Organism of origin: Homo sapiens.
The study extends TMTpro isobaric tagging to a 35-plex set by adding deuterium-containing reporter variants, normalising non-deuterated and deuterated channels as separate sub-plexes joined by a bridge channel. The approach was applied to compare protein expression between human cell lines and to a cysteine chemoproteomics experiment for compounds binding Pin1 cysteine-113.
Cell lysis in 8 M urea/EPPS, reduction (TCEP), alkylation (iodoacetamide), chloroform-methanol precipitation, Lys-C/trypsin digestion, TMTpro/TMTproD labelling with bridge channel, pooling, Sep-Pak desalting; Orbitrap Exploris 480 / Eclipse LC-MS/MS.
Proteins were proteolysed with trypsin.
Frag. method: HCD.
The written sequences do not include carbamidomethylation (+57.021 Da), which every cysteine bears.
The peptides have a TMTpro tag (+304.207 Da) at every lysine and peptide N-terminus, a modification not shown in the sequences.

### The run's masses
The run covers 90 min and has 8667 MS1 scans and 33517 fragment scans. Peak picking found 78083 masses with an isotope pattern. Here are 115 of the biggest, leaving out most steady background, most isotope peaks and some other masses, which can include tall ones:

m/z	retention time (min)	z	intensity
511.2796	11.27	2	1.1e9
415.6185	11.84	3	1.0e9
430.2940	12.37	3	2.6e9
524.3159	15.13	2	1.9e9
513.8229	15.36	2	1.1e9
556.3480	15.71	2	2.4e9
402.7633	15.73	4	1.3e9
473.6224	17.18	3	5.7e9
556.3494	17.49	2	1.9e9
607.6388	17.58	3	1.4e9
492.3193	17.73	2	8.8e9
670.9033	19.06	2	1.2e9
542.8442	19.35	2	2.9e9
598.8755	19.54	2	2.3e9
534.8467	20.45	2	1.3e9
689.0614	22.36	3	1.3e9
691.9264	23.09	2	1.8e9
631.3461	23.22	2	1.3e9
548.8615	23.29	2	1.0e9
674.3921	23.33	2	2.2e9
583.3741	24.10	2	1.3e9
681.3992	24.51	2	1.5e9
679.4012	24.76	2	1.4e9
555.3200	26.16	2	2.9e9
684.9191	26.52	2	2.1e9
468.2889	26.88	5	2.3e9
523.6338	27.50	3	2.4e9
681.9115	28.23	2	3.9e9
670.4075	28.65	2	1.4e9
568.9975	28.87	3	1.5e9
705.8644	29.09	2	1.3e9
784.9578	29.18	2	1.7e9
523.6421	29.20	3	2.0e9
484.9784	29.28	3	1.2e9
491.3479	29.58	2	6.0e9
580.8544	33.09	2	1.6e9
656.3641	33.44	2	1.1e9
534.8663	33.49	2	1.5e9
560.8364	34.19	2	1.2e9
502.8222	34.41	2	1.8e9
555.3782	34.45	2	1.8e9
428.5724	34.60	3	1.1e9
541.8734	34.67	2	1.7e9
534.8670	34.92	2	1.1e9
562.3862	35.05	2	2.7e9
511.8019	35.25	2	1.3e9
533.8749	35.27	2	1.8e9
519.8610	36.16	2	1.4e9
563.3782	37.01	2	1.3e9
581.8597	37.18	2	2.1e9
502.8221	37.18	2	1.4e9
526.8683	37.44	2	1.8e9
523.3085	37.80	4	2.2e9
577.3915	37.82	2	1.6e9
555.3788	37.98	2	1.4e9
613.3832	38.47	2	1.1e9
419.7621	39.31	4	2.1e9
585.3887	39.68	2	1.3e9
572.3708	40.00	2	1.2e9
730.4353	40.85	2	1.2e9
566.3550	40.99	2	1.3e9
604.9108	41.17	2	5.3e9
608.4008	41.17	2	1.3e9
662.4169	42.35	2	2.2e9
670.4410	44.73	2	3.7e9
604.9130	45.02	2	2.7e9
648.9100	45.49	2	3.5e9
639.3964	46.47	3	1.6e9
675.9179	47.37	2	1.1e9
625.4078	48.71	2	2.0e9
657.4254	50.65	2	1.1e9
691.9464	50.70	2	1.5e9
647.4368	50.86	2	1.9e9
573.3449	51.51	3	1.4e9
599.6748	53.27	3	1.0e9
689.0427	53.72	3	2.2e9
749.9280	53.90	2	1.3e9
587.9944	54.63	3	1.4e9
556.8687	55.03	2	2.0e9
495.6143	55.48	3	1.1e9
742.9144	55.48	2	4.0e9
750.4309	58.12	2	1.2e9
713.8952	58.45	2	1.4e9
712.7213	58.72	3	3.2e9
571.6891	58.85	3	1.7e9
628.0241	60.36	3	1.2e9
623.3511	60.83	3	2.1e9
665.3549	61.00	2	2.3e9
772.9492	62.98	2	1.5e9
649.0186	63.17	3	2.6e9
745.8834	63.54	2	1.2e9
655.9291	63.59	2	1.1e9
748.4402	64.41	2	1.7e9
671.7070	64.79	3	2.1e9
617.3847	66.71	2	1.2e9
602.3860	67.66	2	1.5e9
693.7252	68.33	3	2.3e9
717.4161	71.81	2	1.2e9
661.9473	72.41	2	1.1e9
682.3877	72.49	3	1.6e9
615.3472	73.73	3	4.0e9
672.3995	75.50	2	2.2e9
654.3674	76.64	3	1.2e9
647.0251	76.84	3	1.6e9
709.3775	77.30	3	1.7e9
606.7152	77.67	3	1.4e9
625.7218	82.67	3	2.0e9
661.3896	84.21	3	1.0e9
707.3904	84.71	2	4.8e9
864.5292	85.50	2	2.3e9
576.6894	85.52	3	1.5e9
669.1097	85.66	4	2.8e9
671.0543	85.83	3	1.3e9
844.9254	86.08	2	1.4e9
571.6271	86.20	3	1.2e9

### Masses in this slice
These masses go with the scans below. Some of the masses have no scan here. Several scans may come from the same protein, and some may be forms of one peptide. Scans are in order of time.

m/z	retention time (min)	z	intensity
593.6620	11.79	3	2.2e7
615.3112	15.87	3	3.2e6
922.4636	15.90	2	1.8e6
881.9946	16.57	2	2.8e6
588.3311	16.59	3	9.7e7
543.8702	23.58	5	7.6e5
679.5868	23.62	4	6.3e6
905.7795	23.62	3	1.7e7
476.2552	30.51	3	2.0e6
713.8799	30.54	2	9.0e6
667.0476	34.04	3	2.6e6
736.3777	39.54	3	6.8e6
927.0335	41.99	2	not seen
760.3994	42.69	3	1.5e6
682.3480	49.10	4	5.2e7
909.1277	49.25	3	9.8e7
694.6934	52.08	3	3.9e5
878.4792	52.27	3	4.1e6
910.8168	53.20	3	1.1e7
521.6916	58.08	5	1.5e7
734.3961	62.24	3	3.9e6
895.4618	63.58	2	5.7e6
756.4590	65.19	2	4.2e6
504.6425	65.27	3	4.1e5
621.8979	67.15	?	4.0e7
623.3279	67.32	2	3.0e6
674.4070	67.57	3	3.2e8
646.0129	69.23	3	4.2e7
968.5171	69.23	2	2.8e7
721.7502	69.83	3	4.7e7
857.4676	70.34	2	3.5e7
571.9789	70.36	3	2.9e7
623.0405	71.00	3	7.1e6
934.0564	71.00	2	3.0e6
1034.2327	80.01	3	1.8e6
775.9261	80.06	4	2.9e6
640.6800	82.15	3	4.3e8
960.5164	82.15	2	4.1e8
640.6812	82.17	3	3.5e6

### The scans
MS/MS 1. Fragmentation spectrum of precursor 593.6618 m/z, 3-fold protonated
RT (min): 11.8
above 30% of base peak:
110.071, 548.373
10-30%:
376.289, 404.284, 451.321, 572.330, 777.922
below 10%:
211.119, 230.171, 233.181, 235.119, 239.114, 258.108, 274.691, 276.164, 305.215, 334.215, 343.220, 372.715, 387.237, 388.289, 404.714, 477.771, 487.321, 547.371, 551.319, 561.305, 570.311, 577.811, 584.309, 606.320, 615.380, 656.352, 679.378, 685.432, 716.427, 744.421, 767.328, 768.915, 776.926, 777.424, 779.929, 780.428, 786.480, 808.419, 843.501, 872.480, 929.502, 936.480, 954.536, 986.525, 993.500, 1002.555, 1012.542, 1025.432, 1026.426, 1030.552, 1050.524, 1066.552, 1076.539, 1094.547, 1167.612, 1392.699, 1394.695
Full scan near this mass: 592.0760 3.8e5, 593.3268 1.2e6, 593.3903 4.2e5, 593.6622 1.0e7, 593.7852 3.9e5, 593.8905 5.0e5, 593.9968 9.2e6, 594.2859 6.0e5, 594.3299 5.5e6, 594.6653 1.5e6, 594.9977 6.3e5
Peptide call: VM[Oxidation]QEQGTHPK
Assignment confidence: 99%
Source protein: Myosin-9 (MYH9, P35579)
Marked peaks: 451.321 y1 +K; 548.373 y2 +P; 274.691 y2(2+); 685.432 y3 +H; 343.220 y3(2+); 786.480 y4 +T; 843.501 y5 +G; 404.284 b1 +V; 551.319 b2 +M[Oxidation]; 679.378 b3 +Q; 808.419 b4 +E; 936.480 b5 +Q; 993.500 b6 +G; 1094.547 b7 +T; 954.536 y6-17; 477.771 y6-17(2+); 606.320 y8-17(2+); 487.321 b2-64; 615.380 b3-64; 744.421 b4-64; 872.480 b5-64; 929.502 b6-64; 1030.552 b7-64; 1076.539 b7-18; 1167.612 b8-64; 376.289 a1; 780.428 a4; 1066.552 a7; 572.330 p-64(3+); 211.119 internal TH-28; 235.119 internal HP; 239.114 internal TH; 258.108 internal QE; 110.071 immonium H; 305.215 intact tag

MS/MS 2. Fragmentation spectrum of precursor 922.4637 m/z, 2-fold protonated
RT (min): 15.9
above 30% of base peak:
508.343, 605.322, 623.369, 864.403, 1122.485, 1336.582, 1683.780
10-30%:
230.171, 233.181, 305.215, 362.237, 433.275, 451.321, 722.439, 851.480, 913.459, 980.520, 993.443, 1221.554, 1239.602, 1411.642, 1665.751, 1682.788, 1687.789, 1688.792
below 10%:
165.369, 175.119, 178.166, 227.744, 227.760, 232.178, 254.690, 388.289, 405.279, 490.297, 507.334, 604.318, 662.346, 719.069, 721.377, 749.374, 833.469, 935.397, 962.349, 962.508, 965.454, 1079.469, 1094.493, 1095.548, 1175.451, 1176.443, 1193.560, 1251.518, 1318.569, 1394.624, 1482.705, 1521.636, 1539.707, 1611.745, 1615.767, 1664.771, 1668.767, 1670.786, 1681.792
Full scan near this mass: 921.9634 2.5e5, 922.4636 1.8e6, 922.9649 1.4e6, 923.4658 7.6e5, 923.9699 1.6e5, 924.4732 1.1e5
Peptide call: GAGDGSDEEVDGK
Assignment confidence: 99%
Source protein: Myosin-9 (MYH9, P35579)
Marked peaks: 451.321 y1 +K; 508.343 y2 +G; 623.369 y3 +D; 722.439 y4 +V; 851.480 y5 +E; 980.520 y6 +E; 1095.548 y7 +D; 1239.602 y9 +GS; 1411.642 y11 +GD; 1482.705 y12 +A; 362.237 b1 +G; 433.275 b2 +A; 490.297 b3 +G; 605.322 b4 +D; 662.346 b5 +G; 749.374 b6 +S; 864.403 b7 +D; 993.443 b8 +E; 1122.485 b9 +E; 1221.554 b10 +V; 1336.582 b11 +D; 833.469 y5-18; 962.508 y6-18; 1394.624 y11-17; 1318.569 b11-18; 405.279 a2; 721.377 a6; 965.454 a8; 1094.493 a9; 1193.560 a10; 913.459 p-18(2+); 305.215 intact tag

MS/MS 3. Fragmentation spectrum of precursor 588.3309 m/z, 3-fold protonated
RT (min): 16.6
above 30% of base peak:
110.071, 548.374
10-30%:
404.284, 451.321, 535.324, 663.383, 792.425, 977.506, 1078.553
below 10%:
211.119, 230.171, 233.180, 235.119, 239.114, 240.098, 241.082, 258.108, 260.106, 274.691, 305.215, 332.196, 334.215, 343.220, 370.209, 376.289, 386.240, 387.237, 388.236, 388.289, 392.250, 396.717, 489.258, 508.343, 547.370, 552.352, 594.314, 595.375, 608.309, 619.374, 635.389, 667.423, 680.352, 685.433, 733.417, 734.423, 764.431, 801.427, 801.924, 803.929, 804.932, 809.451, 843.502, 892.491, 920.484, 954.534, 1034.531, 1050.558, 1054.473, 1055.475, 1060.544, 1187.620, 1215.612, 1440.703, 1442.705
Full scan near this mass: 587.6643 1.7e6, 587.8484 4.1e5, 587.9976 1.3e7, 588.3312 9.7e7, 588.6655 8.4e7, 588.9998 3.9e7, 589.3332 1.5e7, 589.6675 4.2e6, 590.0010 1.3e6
Relative to scan 1, this peptide measures about 15.99 Da lighter. Recurring here: scan 1's b1, y1, y2, y2(2+), y3, y3(2+) and y5. Moved by the same mass: that scan's b2 to 535.324, b3 to 663.383, b4 to 792.425, b5 to 920.484, b6 to 977.506.
Peptide call: VMQEQGTHPK
Assignment confidence: 99%
Source protein: Myosin-9 (MYH9, P35579)
Marked peaks: 451.321 y1 +K; 548.374 y2 +P; 274.691 y2(2+); 685.433 y3 +H; 343.220 y3(2+); 843.502 y5 +GT; 680.352 y9(2+); 404.284 b1 +V; 535.324 b2 +M; 663.383 b3 +Q; 792.425 b4 +E; 920.484 b5 +Q; 977.506 b6 +G; 1078.553 b7 +T; 1215.612 b8 +H; 608.309 b8(2+); 667.423 y3-18; 954.534 y6-17; 1060.544 b7-18; 376.289 a1; 635.389 a3; 764.431 a4; 892.491 a5; 1050.558 a7; 1187.620 a8; 211.119 internal TH-28; 235.119 internal HP; 239.114 internal TH; 240.098 internal QE-18; 258.108 internal QE; 260.106 internal MQ; 110.071 immonium H; 305.215 intact tag

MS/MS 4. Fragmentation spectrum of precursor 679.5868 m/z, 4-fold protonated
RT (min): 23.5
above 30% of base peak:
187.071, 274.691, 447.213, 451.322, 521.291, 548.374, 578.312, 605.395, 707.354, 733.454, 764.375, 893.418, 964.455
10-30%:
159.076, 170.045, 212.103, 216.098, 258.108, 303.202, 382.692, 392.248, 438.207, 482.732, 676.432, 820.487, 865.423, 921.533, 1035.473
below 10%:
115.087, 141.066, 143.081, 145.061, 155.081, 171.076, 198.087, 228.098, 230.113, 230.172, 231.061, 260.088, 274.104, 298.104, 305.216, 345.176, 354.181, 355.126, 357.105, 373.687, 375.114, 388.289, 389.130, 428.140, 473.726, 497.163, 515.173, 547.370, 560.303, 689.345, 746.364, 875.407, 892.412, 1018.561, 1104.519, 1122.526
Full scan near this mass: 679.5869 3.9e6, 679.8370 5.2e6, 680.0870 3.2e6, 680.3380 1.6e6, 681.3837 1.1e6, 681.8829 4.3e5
Peptide call: SEGEGEAASADDGSLNTSGAGPK
Assignment confidence: 99%
Source protein: BRISC and BRCA1-A complex member 1 (BABAM1, Q9NWV8)
Marked peaks: 451.322 y1 +K; 548.374 y2 +P; 274.691 y2(2+); 605.395 y3 +G; 303.202 y3(2+); 676.432 y4 +A; 733.454 y5 +G; 820.487 y6 +S; 921.533 y7 +T; 392.248 b1 +S; 521.291 b2 +E; 578.312 b3 +G; 707.354 b4 +E; 764.375 b5 +G; 893.418 b6 +E; 964.455 b7 +A; 1122.526 b9 +AS; 560.303 b3-18; 689.345 b4-18; 746.364 b5-18; 875.407 b6-18; 1104.519 b9-18; 865.423 a6; 115.087 internal AA-28; 141.066 internal AS-18; 143.081 internal AA; 145.061 internal GS; 155.081 internal GP; 159.076 internal AS; 187.071 internal EG; 198.087 internal NT-18; 212.103 internal AAS-18; 216.098 internal NT; 230.113 internal AAS; 231.061 internal DD; 258.108 internal GEA; 260.088 internal DGS; 274.104 internal SAD; 375.114 internal DDGS; 389.130 internal SADD; 305.216 intact tag

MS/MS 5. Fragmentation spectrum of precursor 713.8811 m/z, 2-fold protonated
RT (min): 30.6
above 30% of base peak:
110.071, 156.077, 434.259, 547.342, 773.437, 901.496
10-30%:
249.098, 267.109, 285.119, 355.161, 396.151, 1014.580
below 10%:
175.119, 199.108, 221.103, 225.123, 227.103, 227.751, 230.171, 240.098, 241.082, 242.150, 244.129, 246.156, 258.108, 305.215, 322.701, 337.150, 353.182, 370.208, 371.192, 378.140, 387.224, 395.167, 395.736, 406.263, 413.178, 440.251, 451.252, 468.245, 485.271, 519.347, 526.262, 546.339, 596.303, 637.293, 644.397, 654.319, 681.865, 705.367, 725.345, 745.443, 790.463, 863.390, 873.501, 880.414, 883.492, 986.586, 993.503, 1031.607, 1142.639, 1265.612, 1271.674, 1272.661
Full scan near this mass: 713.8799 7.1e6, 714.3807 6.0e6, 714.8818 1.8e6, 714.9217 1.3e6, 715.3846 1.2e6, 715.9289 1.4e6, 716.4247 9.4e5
Peptide call: ELPEQLQEH
Assignment confidence: 99%
Source protein: Scaffold attachment factor B1 (SAFB, Q15424)
Marked peaks: 156.077 y1 +H; 285.119 y2 +E; 413.178 y3 +Q; 526.262 y4 +L; 654.319 y5 +Q; 880.414 y7 +PE; 993.503 y8 +L; 434.259 b1 +E; 547.342 b2 +L; 644.397 b3 +P; 773.437 b4 +E; 901.496 b5 +Q; 1014.580 b6 +L; 1142.639 b7 +Q; 1271.674 b8 +E; 267.109 y2-18; 395.167 y3-18; 396.151 y3-17; 637.293 y5-17; 863.390 y7-17; 883.492 b5-18; 406.263 a1; 519.347 a2; 745.443 a4; 873.501 a5; 986.586 a6; 705.367 p-17(2+); 199.108 internal PE-28; 227.103 internal PE; 240.098 internal EQ-18; 242.150 internal QL; 258.108 internal EQ; 337.150 internal PEQ-18; 353.182 internal EQL-18; 355.161 internal PEQ; 370.208 internal QLQ; 371.192 internal EQL; 468.245 internal LPEQ; 596.303 internal PEQLQ; 725.345 internal PEQLQE; 110.071 immonium H; 305.215 intact tag

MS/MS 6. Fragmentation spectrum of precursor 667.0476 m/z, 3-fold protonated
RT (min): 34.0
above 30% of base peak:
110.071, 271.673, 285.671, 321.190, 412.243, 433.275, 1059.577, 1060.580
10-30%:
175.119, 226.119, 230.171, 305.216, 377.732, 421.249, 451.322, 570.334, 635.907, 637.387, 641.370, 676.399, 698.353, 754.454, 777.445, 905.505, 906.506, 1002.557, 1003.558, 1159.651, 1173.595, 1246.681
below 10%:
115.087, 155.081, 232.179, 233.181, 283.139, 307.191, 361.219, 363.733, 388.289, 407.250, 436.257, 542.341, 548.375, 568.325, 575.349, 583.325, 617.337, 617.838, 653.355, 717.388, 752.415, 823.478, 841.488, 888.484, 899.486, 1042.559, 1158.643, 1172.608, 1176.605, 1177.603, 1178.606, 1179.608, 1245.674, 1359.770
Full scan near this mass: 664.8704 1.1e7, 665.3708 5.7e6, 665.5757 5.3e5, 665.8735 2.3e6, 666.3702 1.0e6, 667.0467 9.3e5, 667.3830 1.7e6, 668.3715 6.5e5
Peptide call: QHALSVGPQTTTLSVR
Assignment confidence: 99%
Source protein: Collagen alpha-1(XII) chain (COL12A1, Q99715)
Marked peaks: 175.119 y1 +R; 361.219 y3 +SV; 575.349 y5 +TL; 676.399 y6 +T; 777.445 y7 +T; 905.505 y8 +Q; 1002.557 y9 +P; 1059.577 y10 +G; 1158.643 y11 +V; 1245.674 y12 +S; 433.275 b1 +Q; 570.334 b2 +H; 285.671 b2(2+); 641.370 b3 +A; 321.190 b3(2+); 754.454 b4 +L; 377.732 b4(2+); 841.488 b5 +S; 421.249 b5(2+); 888.484 y8-17; 1042.559 y10-17; 823.478 b5-18; 412.243 b5-18(2+); 653.355 b10-18(2+); 542.341 a2; 155.081 internal GP; 226.119 internal PQ; 283.139 internal GPQ; 110.071 immonium H; 305.216 intact tag; 906.506 y8+i

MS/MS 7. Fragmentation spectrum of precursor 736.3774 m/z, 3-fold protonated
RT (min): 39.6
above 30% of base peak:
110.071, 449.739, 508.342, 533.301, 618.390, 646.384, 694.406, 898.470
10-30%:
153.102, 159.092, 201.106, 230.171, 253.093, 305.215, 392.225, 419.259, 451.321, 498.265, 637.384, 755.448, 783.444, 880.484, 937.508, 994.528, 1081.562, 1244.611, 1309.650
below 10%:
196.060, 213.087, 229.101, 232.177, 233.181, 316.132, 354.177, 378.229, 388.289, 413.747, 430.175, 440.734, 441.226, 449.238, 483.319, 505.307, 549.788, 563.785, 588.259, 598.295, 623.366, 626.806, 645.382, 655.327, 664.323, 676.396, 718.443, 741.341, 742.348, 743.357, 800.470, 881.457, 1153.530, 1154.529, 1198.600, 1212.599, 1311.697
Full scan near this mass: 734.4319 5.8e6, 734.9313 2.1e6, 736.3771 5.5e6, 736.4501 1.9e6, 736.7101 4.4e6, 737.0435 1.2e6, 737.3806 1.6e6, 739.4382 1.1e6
Peptide call: NNLHDPMSGGWGEGK
Assignment confidence: 99%
Source protein: Amyloid beta precursor protein binding family B member 1 (APBB1, O00213)
Marked peaks: 451.321 y1 +K; 508.342 y2 +G; 637.384 y3 +E; 694.406 y4 +G; 880.484 y5 +W; 937.508 y6 +G; 994.528 y7 +G; 1081.562 y8 +S; 1212.599 y9 +M; 1309.650 y10 +P; 655.327 y10(2+); 419.259 b1 +N; 533.301 b2 +N; 646.384 b3 +L; 783.444 b4 +H; 392.225 b4(2+); 898.470 b5 +D; 449.739 b5(2+); 498.265 b6(2+) +P; 563.785 b7(2+) +M; 664.323 b10(2+) +SGG; 676.396 y4-18; 440.734 b5-18(2+); 441.226 b5-17(2+); 598.295 b8-18(2+); 626.806 b9-18(2+); 505.307 a2; 618.390 a3; 755.448 a4; 201.106 internal PM-28; 213.087 internal DP; 229.101 internal PM; 253.093 internal HD; 316.132 internal PMS; 430.175 internal GWGE; 110.071 immonium H; 159.092 immonium W; 305.215 intact tag

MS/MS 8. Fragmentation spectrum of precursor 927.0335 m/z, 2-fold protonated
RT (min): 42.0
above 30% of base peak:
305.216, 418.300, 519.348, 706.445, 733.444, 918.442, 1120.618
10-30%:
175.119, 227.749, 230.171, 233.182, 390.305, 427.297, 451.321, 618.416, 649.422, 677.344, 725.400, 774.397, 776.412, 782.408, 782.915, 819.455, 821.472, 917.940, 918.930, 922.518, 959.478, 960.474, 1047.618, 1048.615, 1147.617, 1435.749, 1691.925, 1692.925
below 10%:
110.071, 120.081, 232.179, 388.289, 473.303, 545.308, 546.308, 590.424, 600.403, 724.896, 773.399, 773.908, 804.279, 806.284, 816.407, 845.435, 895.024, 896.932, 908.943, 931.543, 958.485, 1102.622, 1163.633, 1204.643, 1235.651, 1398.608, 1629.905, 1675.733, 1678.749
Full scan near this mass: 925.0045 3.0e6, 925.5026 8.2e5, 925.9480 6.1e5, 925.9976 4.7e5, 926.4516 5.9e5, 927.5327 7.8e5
Peptide call: ITVDPTTDGPTK
Assignment confidence: 99%
Source protein: Collagen alpha-1(XII) chain (COL12A1, Q99715)
Marked peaks: 451.321 y1 +K; 649.422 y3 +PT; 706.445 y4 +G; 821.472 y5 +D; 922.518 y6 +T; 1120.618 y8 +PT; 1235.651 y9 +D; 418.300 b1 +I; 519.348 b2 +T; 618.416 b3 +V; 733.444 b4 +D; 931.543 b6 +PT; 1147.617 b8 +TD; 1204.643 b9 +G; 600.403 b3-18; 390.305 a1; 590.424 a3; 305.216 intact tag

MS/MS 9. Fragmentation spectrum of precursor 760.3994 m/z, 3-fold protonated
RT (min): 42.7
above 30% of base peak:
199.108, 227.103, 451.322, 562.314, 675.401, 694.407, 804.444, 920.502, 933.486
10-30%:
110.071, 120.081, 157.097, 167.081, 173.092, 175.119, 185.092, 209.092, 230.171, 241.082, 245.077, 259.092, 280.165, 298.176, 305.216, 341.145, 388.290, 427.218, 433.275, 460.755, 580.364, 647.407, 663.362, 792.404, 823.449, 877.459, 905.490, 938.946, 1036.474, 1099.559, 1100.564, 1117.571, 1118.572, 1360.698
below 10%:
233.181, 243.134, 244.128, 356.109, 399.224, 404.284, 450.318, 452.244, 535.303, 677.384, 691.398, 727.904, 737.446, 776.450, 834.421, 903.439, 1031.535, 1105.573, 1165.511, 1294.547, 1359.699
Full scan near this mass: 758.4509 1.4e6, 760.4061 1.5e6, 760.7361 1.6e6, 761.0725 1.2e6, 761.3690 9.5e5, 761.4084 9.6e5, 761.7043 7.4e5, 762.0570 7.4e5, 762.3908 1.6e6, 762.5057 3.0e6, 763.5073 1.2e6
Peptide call: QEIEEPSLEPENEK
Assignment confidence: 99%
Source protein: Scaffold attachment factor B1 (SAFB, Q15424)
Marked peaks: 451.322 y1 +K; 580.364 y2 +E; 694.407 y3 +N; 823.449 y4 +E; 920.502 y5 +P; 460.755 y5(2+); 433.275 b1 +Q; 562.314 b2 +E; 675.401 b3 +I; 804.444 b4 +E; 933.486 b5 +E; 1117.571 b7 +PS; 1359.699 b9 +LE; 677.384 y3-17; 452.244 y5-17(2+); 1031.535 y6-18; 1099.559 b7-18; 647.407 a3; 776.450 a4; 905.490 a5; 157.097 internal PS-28; 167.081 internal PS-18; 185.092 internal PS; 199.108 internal EP-28; 209.092 internal EP-18; 227.103 internal EP; 241.082 internal EE-18; 243.134 internal EI; 259.092 internal EE; 280.165 internal PSL-18; 298.176 internal PSL; 341.145 internal PEN; 427.218 internal EPSL; 305.216 intact tag; 1100.564 b7-18+i; 1118.572 b7+i; 1360.698 b9+i

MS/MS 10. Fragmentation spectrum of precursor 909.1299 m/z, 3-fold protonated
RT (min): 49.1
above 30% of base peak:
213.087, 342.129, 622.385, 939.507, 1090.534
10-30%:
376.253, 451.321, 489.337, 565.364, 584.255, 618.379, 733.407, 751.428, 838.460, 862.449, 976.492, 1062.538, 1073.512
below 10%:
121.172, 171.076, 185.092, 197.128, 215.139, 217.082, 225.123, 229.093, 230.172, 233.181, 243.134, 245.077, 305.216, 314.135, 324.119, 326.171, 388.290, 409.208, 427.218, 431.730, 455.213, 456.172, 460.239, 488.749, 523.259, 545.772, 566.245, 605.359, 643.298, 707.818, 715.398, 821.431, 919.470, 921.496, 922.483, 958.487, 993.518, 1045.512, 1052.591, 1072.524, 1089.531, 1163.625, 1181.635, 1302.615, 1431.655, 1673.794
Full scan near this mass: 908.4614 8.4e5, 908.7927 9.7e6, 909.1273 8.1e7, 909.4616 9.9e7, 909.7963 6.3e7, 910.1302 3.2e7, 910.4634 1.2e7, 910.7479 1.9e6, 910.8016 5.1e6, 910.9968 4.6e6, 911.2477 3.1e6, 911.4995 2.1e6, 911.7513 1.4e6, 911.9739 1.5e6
Peptide call: AIEDEGGNPDEIEITSEGNK
Assignment confidence: 99%
Source protein: Scaffold attachment factor B1 (SAFB, Q15424)
Marked peaks: 451.321 y1 +K; 565.364 y2 +N; 622.385 y3 +G; 751.428 y4 +E; 838.460 y5 +S; 939.507 y6 +T; 1052.591 y7 +I; 1181.635 y8 +E; 376.253 b1 +A; 489.337 b2 +I; 618.379 b3 +E; 733.407 b4 +D; 862.449 b5 +E; 919.470 b6 +G; 976.492 b7 +G; 1090.534 b8 +N; 1302.615 b10 +PD; 1431.655 b11 +E; 1673.794 b13 +IE; 605.359 y3-17; 821.431 y5-17; 921.496 y6-18; 922.483 y6-17; 1163.625 y8-18; 715.398 b4-18; 958.487 b7-18; 1072.524 b8-18; 1073.512 b8-17; 1062.538 a8; 185.092 internal PD-28; 197.128 internal IT-18; 213.087 internal PD; 215.139 internal IT; 217.082 internal SE; 225.123 internal IE-18; 229.093 internal GGN; 243.134 internal IE; 245.077 internal ED; 324.119 internal PDE-18; 342.129 internal PDE; 455.213 internal PDEI; 456.172 internal NPDE; 584.255 internal PDEIE; 305.216 intact tag

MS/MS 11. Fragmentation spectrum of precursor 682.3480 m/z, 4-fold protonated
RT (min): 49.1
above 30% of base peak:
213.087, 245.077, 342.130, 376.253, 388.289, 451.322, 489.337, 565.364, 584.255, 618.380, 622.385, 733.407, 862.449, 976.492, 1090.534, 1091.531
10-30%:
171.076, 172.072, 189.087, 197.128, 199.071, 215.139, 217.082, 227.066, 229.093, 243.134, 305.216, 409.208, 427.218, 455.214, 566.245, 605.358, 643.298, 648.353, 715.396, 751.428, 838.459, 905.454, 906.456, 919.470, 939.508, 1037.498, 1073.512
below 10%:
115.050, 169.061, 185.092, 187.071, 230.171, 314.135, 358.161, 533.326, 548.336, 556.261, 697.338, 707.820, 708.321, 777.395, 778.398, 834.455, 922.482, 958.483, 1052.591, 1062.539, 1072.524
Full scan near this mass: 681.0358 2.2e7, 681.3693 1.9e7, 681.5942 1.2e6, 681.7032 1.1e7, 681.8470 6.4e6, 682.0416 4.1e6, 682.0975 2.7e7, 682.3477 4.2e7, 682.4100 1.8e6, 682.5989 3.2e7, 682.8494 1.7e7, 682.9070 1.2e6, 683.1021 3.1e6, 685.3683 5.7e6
Peptide call: AIEDEGGNPDEIEITSEGNK as its M+1 isotope
Assignment confidence: 99%
Source protein: Scaffold attachment factor B1 (SAFB, Q15424)
Marked peaks: 451.322 y1 +K; 565.364 y2 +N; 622.385 y3 +G; 751.428 y4 +E; 838.459 y5 +S; 939.508 y6 +T; 1052.591 y7 +I; 376.253 b1 +A; 489.337 b2 +I; 618.380 b3 +E; 733.407 b4 +D; 862.449 b5 +E; 919.470 b6 +G; 976.492 b7 +G; 1090.534 b8 +N; 548.336 y2-17; 605.358 y3-17; 922.482 y6-17; 715.396 b4-18; 958.483 b7-18; 1072.524 b8-18; 1073.512 b8-17; 834.455 a5; 1062.539 a8; 115.050 internal GG; 169.061 internal EG-18; 171.076 internal TS-18; 172.072 internal GN; 185.092 internal PD-28; 187.071 internal EG; 189.087 internal TS; 197.128 internal IT-18; 199.071 internal SE-18; 213.087 internal PD; 215.139 internal IT; 217.082 internal SE; 227.066 internal ED-18; 229.093 internal GGN; 243.134 internal IE; 245.077 internal ED; 342.130 internal PDE; 358.161 internal IED; 455.214 internal PDEI; 584.255 internal PDEIE; 697.338 internal PDEIEI; 305.216 intact tag; 1091.531 b8+i

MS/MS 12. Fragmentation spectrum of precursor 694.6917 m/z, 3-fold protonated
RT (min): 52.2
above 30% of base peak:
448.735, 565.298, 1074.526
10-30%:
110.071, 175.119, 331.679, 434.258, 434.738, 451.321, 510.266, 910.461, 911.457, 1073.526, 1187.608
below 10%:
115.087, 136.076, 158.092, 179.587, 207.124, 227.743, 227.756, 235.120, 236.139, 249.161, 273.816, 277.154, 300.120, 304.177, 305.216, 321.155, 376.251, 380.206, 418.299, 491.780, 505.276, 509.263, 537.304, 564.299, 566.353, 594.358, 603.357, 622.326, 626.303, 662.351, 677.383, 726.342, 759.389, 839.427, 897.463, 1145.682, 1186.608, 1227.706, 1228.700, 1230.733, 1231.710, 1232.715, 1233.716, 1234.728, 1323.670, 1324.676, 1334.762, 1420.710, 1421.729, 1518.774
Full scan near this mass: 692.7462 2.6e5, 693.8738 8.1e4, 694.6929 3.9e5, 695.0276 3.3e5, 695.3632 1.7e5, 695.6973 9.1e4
Peptide call: EMPPHIYAITDTAYR
Assignment confidence: 99%
Source protein: Myosin-9 (MYH9, P35579)
Marked peaks: 175.119 y1 +R; 510.266 y4 +TAY; 726.342 y6 +TD; 839.427 y7 +I; 910.461 y8 +A; 1073.526 y9 +Y; 1186.608 y10 +I; 1323.670 y11 +H; 1420.710 y12 +P; 434.258 b1 +E; 565.298 b2 +M; 662.351 b3 +P; 448.735 b5(2+) +PH; 505.276 b6(2+) +I; 622.326 b8(2+) +YA; 158.092 y1-17; 321.155 y2-17; 537.304 a2; 207.124 internal PH-28; 235.120 internal PH; 249.161 internal IY-28; 277.154 internal IY; 110.071 immonium H; 136.076 immonium Y; 305.216 intact tag; 911.457 y8+i; 1074.526 y9+i; 1324.676 y11+i

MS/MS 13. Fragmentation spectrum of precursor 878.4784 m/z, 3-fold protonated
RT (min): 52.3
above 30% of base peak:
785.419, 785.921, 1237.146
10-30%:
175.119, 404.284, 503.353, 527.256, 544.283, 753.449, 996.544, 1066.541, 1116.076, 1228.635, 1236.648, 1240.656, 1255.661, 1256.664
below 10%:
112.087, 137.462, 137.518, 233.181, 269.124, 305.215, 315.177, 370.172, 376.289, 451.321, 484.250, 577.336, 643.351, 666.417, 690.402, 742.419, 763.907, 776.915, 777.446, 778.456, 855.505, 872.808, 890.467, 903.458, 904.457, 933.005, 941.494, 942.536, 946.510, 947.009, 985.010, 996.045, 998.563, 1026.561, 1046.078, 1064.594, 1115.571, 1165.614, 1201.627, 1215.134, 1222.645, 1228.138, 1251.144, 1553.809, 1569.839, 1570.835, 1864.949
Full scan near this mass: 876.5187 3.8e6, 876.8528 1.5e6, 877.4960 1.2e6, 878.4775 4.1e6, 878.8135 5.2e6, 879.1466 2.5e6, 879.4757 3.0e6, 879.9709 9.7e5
Peptide call: VVYSPVDGTRPSESIVVPGNTR
Assignment confidence: 99%
Source protein: Collagen alpha-1(XII) chain (COL12A1, Q99715)
Marked peaks: 175.119 y1 +R; 544.283 y5; 643.351 y6 +V; 742.419 y7 +V; 855.505 y8 +I; 942.536 y9 +S; 1255.661 y12 +PSE; 1569.839 y15 +GTR; 785.419 y15(2+); 1115.571 y21(2+); 404.284 b1 +V; 503.353 b2 +V; 666.417 b3 +Y; 753.449 b4 +S; 1064.594 b7 +PVD; 1222.645 b9 +GT; 946.510 b15(2+); 996.045 b16(2+) +V; 527.256 y5-17; 776.915 y15-17(2+); 376.289 a1; 872.808 p-17(3+); 269.124 internal PGN; 315.177 internal GTR; 370.172 internal PGNT; 112.087 immonium R-17; 305.215 intact tag; 785.921 y15(2+)+i; 1256.664 y12+i; 1570.835 y15+i

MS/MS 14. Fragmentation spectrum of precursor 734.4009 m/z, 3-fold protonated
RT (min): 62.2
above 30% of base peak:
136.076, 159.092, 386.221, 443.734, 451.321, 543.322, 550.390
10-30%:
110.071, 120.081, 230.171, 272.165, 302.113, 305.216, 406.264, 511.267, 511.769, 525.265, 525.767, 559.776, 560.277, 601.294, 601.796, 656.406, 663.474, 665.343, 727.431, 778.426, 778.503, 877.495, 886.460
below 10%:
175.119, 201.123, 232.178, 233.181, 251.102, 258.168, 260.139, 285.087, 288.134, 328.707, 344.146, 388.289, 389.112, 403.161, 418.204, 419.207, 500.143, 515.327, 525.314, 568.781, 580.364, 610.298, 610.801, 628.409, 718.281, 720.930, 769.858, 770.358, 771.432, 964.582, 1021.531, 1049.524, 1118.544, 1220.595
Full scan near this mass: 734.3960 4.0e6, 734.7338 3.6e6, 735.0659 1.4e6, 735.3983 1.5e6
Peptide call: THIDDYSTWDIVK
Assignment confidence: 99%
Source protein: Palmitoyltransferase ZDHHC17 (ZDHHC17, Q8IUH5)
Marked peaks: 451.321 y1 +K; 550.390 y2 +V; 663.474 y3 +I; 778.503 y4 +D; 964.582 y5 +W; 406.264 b1 +T; 543.322 b2 +H; 272.165 b2(2+); 656.406 b3 +I; 328.707 b3(2+); 771.432 b4 +D; 386.221 b4(2+); 886.460 b5 +D; 443.734 b5(2+); 1049.524 b6 +Y; 525.265 b6(2+); 568.781 b7(2+) +S; 769.858 b10(2+) +TWD; 525.314 b2-18; 1118.544 b7-18; 559.776 b7-18(2+); 610.298 b8-18(2+); 515.327 a2; 628.409 a3; 1021.531 a6; 251.102 internal YS; 260.139 internal TW-28; 288.134 internal TW; 302.113 internal WD; 344.146 internal IDD; 403.161 internal TWD; 110.071 immonium H; 136.076 immonium Y; 159.092 immonium W; 305.216 intact tag; 560.277 b7-18(2+)+i; 610.801 b8-18(2+)+i

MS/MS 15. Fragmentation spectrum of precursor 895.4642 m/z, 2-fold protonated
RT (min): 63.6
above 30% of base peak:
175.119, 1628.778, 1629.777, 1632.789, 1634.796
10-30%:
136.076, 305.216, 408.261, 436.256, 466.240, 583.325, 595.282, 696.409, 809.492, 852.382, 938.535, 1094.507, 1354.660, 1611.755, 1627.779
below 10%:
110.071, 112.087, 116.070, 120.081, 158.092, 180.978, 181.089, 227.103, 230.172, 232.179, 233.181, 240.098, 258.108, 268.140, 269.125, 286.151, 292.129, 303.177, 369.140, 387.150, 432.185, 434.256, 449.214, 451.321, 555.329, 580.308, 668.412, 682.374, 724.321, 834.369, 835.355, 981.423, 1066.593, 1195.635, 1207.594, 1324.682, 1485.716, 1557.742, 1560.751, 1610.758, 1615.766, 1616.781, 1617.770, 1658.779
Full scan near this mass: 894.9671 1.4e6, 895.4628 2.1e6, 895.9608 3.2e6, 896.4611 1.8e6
Peptide call: MFILEQEEYQR
Assignment confidence: 99%
Source protein: Myosin-9 (MYH9, P35579) (or a close relative)
Marked peaks: 175.119 y1 +R; 303.177 y2 +Q; 466.240 y3 +Y; 595.282 y4 +E; 724.321 y5 +E; 852.382 y6 +Q; 981.423 y7 +E; 1094.507 y8 +L; 1207.594 y9 +I; 1354.660 y10 +F; 436.256 b1 +M; 583.325 b2 +F; 696.409 b3 +I; 809.492 b4 +L; 938.535 b5 +E; 1066.593 b6 +Q; 1195.635 b7 +E; 1324.682 b8 +E; 158.092 y1-17; 286.151 y2-17; 449.214 y3-17; 834.369 y6-18; 835.355 y6-17; 408.261 a1; 555.329 a2; 668.412 a3; 240.098 internal EQ-18; 258.108 internal EQ; 292.129 internal YQ; 369.140 internal EQE-18; 387.150 internal EQE; 112.087 immonium R-17; 120.081 immonium F; 136.076 immonium Y; 305.216 intact tag

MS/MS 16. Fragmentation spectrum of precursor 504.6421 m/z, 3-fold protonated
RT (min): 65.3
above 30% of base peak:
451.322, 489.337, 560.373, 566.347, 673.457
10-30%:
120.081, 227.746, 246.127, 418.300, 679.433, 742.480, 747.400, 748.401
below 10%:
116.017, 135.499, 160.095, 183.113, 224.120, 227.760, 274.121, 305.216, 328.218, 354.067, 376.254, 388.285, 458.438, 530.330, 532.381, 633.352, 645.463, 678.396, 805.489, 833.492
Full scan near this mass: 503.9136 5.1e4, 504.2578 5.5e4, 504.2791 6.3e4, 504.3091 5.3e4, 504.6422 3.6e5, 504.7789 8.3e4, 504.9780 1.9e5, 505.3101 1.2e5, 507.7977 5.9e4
Peptide call: LAALCLDK
Assignment confidence: 99%
Source protein: F-box/LRR-repeat protein 18 (FBXL18, Q96ME1)
Marked peaks: 451.322 y1 +K; 566.347 y2 +D; 679.433 y3 +L; 418.300 b1 +L; 489.337 b2 +A; 560.373 b3 +A; 673.457 b4 +L; 833.492 b5 +C; 532.381 a3; 645.463 a4; 805.489 a5; 246.127 internal LC-28; 274.121 internal LC; 305.216 intact tag

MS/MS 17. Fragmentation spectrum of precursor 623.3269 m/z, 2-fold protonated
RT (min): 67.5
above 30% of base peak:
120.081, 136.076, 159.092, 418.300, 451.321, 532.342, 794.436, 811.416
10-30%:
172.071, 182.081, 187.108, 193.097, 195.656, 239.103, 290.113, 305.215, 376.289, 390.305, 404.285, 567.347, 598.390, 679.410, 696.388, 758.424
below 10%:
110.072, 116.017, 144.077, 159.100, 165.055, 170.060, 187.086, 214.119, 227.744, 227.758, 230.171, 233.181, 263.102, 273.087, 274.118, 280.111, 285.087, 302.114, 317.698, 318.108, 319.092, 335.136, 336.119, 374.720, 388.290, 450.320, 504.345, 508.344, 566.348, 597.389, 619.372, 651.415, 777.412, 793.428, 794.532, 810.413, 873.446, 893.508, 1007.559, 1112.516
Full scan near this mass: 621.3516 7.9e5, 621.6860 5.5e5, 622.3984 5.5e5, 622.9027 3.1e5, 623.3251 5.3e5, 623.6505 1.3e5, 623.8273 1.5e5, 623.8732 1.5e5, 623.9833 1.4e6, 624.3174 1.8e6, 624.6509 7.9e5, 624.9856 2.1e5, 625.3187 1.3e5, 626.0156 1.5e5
Peptide call: INFDVNGY
Assignment confidence: 99%
Source protein: Myosin-9 (MYH9, P35579)
Marked peaks: 182.081 y1 +Y; 239.103 y2 +G; 418.300 b1 +I; 532.342 b2 +N; 679.410 b3 +F; 794.436 b4 +D; 893.508 b5 +V; 1007.559 b6 +N; 335.136 y3-18; 336.119 y3-17; 777.412 b4-17; 390.305 a1; 504.345 a2; 651.415 a3; 144.077 internal NG-28; 172.071 internal NG; 214.119 internal VN; 263.102 internal FD; 120.081 immonium F; 136.076 immonium Y; 305.215 intact tag

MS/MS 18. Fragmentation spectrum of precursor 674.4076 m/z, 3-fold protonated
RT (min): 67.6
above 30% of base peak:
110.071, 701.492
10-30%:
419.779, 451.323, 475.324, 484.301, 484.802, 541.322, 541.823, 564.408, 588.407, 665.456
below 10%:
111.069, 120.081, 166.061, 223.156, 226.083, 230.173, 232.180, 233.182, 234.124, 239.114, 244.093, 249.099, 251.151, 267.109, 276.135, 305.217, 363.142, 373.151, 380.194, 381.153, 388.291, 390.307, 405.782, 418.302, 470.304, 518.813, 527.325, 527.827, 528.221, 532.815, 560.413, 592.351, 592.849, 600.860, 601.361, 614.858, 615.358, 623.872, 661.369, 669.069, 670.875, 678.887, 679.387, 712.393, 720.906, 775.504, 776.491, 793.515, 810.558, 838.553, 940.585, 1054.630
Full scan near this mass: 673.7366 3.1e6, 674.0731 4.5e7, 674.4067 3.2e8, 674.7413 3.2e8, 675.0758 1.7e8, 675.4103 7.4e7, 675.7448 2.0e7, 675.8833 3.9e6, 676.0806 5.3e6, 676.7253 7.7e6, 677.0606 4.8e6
Peptide call: IGILHENFQTLK
Assignment confidence: 99%
Source protein: Cytoplasmic dynein 1 light intermediate chain 1 (DYNC1LI1, Q9Y6G9)
Marked peaks: 451.323 y1 +K; 564.408 y2 +L; 665.456 y3 +T; 793.515 y4 +Q; 940.585 y5 +F; 1054.630 y6 +N; 418.302 b1 +I; 475.324 b2 +G; 588.407 b3 +I; 701.492 b4 +L; 838.553 b5 +H; 419.779 b5(2+); 484.301 b6(2+) +E; 541.322 b7(2+) +N; 614.858 b8(2+) +F; 678.887 b9(2+) +Q; 775.504 y4-18; 776.491 y4-17; 518.813 y6-18(2+); 532.815 b7-17(2+); 390.307 a1; 560.413 a3; 810.558 a5; 223.156 internal LH-28; 226.083 internal EN-18; 239.114 internal HE-28; 244.093 internal EN; 249.099 internal HE-18; 251.151 internal LH; 267.109 internal HE; 276.135 internal FQ; 363.142 internal HEN-18; 380.194 internal LHE; 381.153 internal HEN; 528.221 internal HENF; 110.071 immonium H; 120.081 immonium F; 305.217 intact tag; 484.802 b6(2+)+i; 541.823 b7(2+)+i

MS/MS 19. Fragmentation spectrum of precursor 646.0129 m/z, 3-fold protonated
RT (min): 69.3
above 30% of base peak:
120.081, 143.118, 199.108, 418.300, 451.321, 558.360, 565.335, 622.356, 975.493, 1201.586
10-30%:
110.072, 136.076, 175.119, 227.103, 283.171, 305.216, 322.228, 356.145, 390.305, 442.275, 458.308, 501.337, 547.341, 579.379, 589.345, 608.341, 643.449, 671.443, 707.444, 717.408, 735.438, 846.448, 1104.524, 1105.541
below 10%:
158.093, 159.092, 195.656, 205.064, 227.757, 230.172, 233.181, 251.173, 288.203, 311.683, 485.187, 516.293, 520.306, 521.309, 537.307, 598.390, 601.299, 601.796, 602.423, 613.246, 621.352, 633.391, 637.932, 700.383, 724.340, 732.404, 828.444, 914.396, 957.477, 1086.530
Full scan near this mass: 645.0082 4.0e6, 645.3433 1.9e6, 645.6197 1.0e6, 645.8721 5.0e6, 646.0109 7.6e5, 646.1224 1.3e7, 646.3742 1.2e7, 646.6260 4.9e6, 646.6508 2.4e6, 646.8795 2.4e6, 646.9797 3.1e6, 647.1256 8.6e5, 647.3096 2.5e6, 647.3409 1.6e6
Peptide call: IM[Oxidation]GIPEEEQMGLLR
Assignment confidence: 99%
Source protein: Myosin-9 (MYH9, P35579)
Marked peaks: 175.119 y1 +R; 288.203 y2 +L; 458.308 y4 +GL; 589.345 y5 +M; 717.408 y6 +Q; 846.448 y7 +E; 975.493 y8 +E; 1104.524 y9 +E; 1201.586 y10 +P; 601.299 y10(2+); 418.300 b1 +I; 565.335 b2 +M[Oxidation]; 622.356 b3 +G; 735.438 b4 +I; 158.093 y1-17; 700.383 y6-17; 828.444 y7-18; 957.477 y8-18; 1086.530 y9-18; 501.337 b2-64; 558.360 b3-64; 671.443 b4-64; 390.305 a1; 707.444 a4; 199.108 internal PE-28; 205.064 internal M[Oxidation]G; 227.103 internal PE; 356.145 internal PEE; 485.187 internal PEEE; 613.246 internal PEEEQ; 305.216 intact tag; 601.796 y10(2+)+i

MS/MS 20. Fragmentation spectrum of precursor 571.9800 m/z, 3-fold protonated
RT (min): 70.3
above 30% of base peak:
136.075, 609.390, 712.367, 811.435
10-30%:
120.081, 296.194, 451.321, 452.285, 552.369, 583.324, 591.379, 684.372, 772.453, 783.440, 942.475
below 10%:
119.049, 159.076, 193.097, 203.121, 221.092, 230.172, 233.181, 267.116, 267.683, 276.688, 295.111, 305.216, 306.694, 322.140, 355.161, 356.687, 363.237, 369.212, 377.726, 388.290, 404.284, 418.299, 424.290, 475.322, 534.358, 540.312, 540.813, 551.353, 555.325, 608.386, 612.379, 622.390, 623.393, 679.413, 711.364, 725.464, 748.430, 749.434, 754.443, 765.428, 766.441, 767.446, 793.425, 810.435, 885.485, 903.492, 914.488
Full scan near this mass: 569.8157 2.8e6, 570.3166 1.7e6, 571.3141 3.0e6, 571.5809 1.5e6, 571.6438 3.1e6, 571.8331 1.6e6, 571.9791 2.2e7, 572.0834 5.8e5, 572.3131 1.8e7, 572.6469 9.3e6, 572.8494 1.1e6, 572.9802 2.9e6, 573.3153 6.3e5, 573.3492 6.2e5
Peptide call: FMEVMYGTK
Assignment confidence: 99%
Source protein: Endothelin-converting enzyme 1 (ECE1, P42892)
Marked peaks: 451.321 y1 +K; 552.369 y2 +T; 276.688 y2(2+); 609.390 y3 +G; 772.453 y4 +Y; 903.492 y5 +M; 452.285 b1 +F; 583.324 b2 +M; 712.367 b3 +E; 811.435 b4 +V; 942.475 b5 +M; 534.358 y2-18; 267.683 y2-18(2+); 591.379 y3-18; 296.194 y3-18(2+); 754.443 y4-18; 377.726 y4-18(2+); 885.485 y5-18; 793.425 b4-18; 424.290 a1; 555.325 a2; 684.372 a3; 783.440 a4; 914.488 a5; 159.076 internal GT; 193.097 internal YG-28; 221.092 internal YG; 267.116 internal MY-28; 295.111 internal MY; 322.140 internal YGT; 120.081 immonium F; 136.075 immonium Y; 305.216 intact tag

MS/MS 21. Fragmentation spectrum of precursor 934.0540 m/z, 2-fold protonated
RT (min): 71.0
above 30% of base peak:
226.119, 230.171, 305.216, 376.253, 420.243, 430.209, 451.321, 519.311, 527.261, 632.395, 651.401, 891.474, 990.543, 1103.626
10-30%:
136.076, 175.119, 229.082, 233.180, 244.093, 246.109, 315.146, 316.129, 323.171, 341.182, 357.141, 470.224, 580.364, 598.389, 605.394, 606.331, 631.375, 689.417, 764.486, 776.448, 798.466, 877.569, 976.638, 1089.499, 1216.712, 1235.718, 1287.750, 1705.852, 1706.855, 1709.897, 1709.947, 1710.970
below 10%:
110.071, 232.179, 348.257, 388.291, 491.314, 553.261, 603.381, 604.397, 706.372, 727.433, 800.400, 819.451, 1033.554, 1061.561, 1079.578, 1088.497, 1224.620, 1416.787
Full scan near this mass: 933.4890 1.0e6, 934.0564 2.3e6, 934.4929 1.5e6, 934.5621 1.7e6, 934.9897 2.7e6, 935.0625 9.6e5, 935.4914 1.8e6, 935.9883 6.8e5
Peptide call: DVIGSDVLLAEK
Assignment confidence: 99%
Source protein: TBC1 domain family member 25 (TBC1D25, Q3MII6)
Marked peaks: 451.321 y1 +K; 580.364 y2 +E; 651.401 y3 +A; 764.486 y4 +L; 877.569 y5 +L; 976.638 y6 +V; 1235.718 y9 +GSD; 420.243 b1 +D; 519.311 b2 +V; 632.395 b3 +I; 689.417 b4 +G; 776.448 b5 +S; 891.474 b6 +D; 990.543 b7 +V; 1103.626 b8 +L; 1216.712 b9 +L; 1287.750 b10 +A; 1416.787 b11 +E; 491.314 a2; 604.397 a3; 305.216 intact tag

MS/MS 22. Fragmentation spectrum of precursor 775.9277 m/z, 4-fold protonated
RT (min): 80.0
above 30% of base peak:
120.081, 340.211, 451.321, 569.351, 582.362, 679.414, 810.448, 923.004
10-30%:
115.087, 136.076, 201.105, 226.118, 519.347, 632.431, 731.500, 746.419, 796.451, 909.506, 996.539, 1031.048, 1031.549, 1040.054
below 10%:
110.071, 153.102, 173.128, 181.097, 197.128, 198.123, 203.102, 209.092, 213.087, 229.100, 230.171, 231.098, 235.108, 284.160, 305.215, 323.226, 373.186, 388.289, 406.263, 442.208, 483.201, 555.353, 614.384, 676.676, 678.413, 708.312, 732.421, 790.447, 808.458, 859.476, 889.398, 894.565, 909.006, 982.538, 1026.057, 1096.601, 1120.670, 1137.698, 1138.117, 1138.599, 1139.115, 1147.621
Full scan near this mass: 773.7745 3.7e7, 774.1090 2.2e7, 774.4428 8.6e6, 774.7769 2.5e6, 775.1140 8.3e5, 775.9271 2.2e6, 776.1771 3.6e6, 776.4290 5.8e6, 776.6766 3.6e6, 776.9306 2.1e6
Peptide call: TILVYSRPPCQPQFSLTEPMK
Assignment confidence: 99%
Source protein: BRISC and BRCA1-A complex member 1 (BABAM1, Q9NWV8)
Marked peaks: 451.321 y1 +K; 582.362 y2 +M; 679.414 y3 +P; 340.211 y3(2+); 808.458 y4 +E; 909.506 y5 +T; 406.263 b1 +T; 519.347 b2 +I; 632.431 b3 +L; 731.500 b4 +V; 894.565 b5 +Y; 1137.698 b7 +SR; 569.351 b7(2+); 746.419 b10(2+) +PPC; 810.448 b11(2+) +Q; 923.004 b13(2+) +PQ; 996.539 b14(2+) +F; 1040.054 b15(2+) +S; 1096.601 b16(2+) +L; 790.447 y4-18; 1120.670 b7-17; 1031.048 b15-18(2+); 1031.549 b15-17(2+); 1138.117 b17-18(2+); 1138.599 b17-17(2+); 198.123 internal QP-28; 201.105 internal PM-28; 203.102 internal TE-28; 213.087 internal TE-18; 226.118 internal QP; 229.100 internal PM; 231.098 internal TE; 235.108 internal FS; 373.186 internal PQF; 483.201 internal PPCQ; 708.312 internal PPCQPQ; 120.081 immonium F; 136.076 immonium Y; 305.215 intact tag

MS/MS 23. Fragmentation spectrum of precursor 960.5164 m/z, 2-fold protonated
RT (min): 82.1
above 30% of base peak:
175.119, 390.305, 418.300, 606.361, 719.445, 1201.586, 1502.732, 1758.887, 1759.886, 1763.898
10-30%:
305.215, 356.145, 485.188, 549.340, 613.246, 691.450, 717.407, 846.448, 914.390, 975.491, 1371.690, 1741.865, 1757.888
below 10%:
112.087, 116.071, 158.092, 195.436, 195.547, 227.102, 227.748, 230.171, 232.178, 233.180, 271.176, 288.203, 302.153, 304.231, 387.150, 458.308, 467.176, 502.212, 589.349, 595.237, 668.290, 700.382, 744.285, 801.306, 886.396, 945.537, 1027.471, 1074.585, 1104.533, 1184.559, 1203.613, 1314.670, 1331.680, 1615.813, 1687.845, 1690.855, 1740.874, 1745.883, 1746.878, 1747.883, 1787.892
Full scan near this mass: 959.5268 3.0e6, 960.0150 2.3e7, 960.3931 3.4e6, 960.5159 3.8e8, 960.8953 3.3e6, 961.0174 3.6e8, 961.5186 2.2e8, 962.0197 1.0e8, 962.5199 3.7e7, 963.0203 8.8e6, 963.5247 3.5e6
Relative to scan 19, the neutral mass is about 16.00 Da lighter. Shared peaks include scan 19's y2, y4, y5, y6, y7, y8, y9 and y10. Shifted by that mass: that scan's b2 to 549.340, b3 to 606.361, b4 to 719.445.
Peptide call: IMGIPEEEQMGLLR
Assignment confidence: 99%
Source protein: Myosin-9 (MYH9, P35579)
Marked peaks: 175.119 y1 +R; 288.203 y2 +L; 458.308 y4 +GL; 589.349 y5 +M; 717.407 y6 +Q; 846.448 y7 +E; 975.491 y8 +E; 1104.533 y9 +E; 1201.586 y10 +P; 1314.670 y11 +I; 1371.690 y12 +G; 1502.732 y13 +M; 418.300 b1 +I; 549.340 b2 +M; 606.361 b3 +G; 719.445 b4 +I; 945.537 b6 +PE; 1074.585 b7 +E; 1203.613 b8 +E; 1331.680 b9 +Q; 158.092 y1-17; 271.176 y2-17; 700.382 y6-17; 1184.559 y10-17; 1615.813 b12-17; 390.305 a1; 691.450 a4; 227.102 internal PE; 302.153 internal MGI; 356.145 internal PEE; 387.150 internal EEQ; 485.188 internal PEEE; 613.246 internal PEEEQ; 744.285 internal PEEEQM; 112.087 immonium R-17; 305.215 intact tag

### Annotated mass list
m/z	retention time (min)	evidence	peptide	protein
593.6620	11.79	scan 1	VM[Oxidation]QEQGTHPK	MYH9
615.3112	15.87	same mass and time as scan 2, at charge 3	GAGDGSDEEVDGK	MYH9
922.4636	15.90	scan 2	GAGDGSDEEVDGK	MYH9
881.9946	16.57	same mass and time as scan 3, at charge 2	VMQEQGTHPK	MYH9
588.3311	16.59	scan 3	VMQEQGTHPK	MYH9
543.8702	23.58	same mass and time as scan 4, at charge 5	SEGEGEAASADDGSLNTSGAGPK	BABAM1
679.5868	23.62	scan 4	SEGEGEAASADDGSLNTSGAGPK	BABAM1
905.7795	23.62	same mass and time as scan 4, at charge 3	SEGEGEAASADDGSLNTSGAGPK	BABAM1
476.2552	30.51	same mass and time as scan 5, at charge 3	ELPEQLQEH	SAFB
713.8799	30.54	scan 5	ELPEQLQEH	SAFB
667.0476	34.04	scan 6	QHALSVGPQTTTLSVR	COL12A1
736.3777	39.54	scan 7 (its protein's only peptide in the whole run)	NNLHDPMSGGWGEGK	APBB1 (rests on one peptide)
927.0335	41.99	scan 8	ITVDPTTDGPTK	COL12A1
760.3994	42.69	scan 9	QEIEEPSLEPENEK	SAFB
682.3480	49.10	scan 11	AIEDEGGNPDEIEITSEGNK as its M+1 isotope	SAFB
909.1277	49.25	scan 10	AIEDEGGNPDEIEITSEGNK	SAFB
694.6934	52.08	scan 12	EMPPHIYAITDTAYR	MYH9
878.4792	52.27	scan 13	VVYSPVDGTRPSESIVVPGNTR	COL12A1
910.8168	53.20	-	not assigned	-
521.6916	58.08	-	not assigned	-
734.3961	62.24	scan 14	THIDDYSTWDIVK	ZDHHC17
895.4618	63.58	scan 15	MFILEQEEYQR	MYH9 (or a close relative)
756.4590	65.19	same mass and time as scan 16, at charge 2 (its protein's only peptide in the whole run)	LAALCLDK	FBXL18 (rests on one peptide)
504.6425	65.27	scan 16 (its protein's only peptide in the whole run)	LAALCLDK	FBXL18 (rests on one peptide)
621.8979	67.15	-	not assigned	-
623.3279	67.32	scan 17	INFDVNGY	MYH9
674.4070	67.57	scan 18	IGILHENFQTLK	DYNC1LI1
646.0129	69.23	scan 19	IM[Oxidation]GIPEEEQMGLLR	MYH9
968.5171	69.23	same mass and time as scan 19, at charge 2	IM[Oxidation]GIPEEEQMGLLR	MYH9
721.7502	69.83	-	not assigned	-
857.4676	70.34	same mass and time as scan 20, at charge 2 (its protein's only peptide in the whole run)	FMEVMYGTK	ECE1 (rests on one peptide)
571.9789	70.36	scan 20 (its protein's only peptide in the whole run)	FMEVMYGTK	ECE1 (rests on one peptide)
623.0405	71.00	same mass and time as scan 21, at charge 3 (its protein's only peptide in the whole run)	DVIGSDVLLAEK	TBC1D25 (rests on one peptide)
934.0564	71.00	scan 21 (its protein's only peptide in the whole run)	DVIGSDVLLAEK	TBC1D25 (rests on one peptide)
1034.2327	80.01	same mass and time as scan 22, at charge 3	TILVYSRPPCQPQFSLTEPMK	BABAM1
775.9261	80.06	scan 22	TILVYSRPPCQPQFSLTEPMK	BABAM1
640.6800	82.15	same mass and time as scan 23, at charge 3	IMGIPEEEQMGLLR	MYH9
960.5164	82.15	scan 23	IMGIPEEEQMGLLR	MYH9
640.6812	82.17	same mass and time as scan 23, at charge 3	IMGIPEEEQMGLLR	MYH9

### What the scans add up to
- Scans 1, 2, 3, 12, 15, 17, 19 and 23: 6 peptides of Myosin-9 (MYH9, P35579). These scans cover residues 145-159, 241-248, 328-341, 484-494, 546-555 and 1938-1950 of its 1960 residues. 1 of the peptides could also come from a close relative.
- Scans 4 and 22: 2 peptides of BRISC and BRCA1-A complex member 1 (BABAM1, Q9NWV8). These scans cover residues 49-71 and 213-233 of its 329 residues.
- Scans 5, 9, 10 and 11: 3 peptides of Scaffold attachment factor B1 (SAFB, Q15424). These scans cover residues 64-83, 173-181 and 203-216 of its 915 residues.
- Scans 6, 8 and 13: 3 peptides of Collagen alpha-1(XII) chain (COL12A1, Q99715). These scans cover residues 57-68, 377-392 and 1966-1987 of its 3063 residues.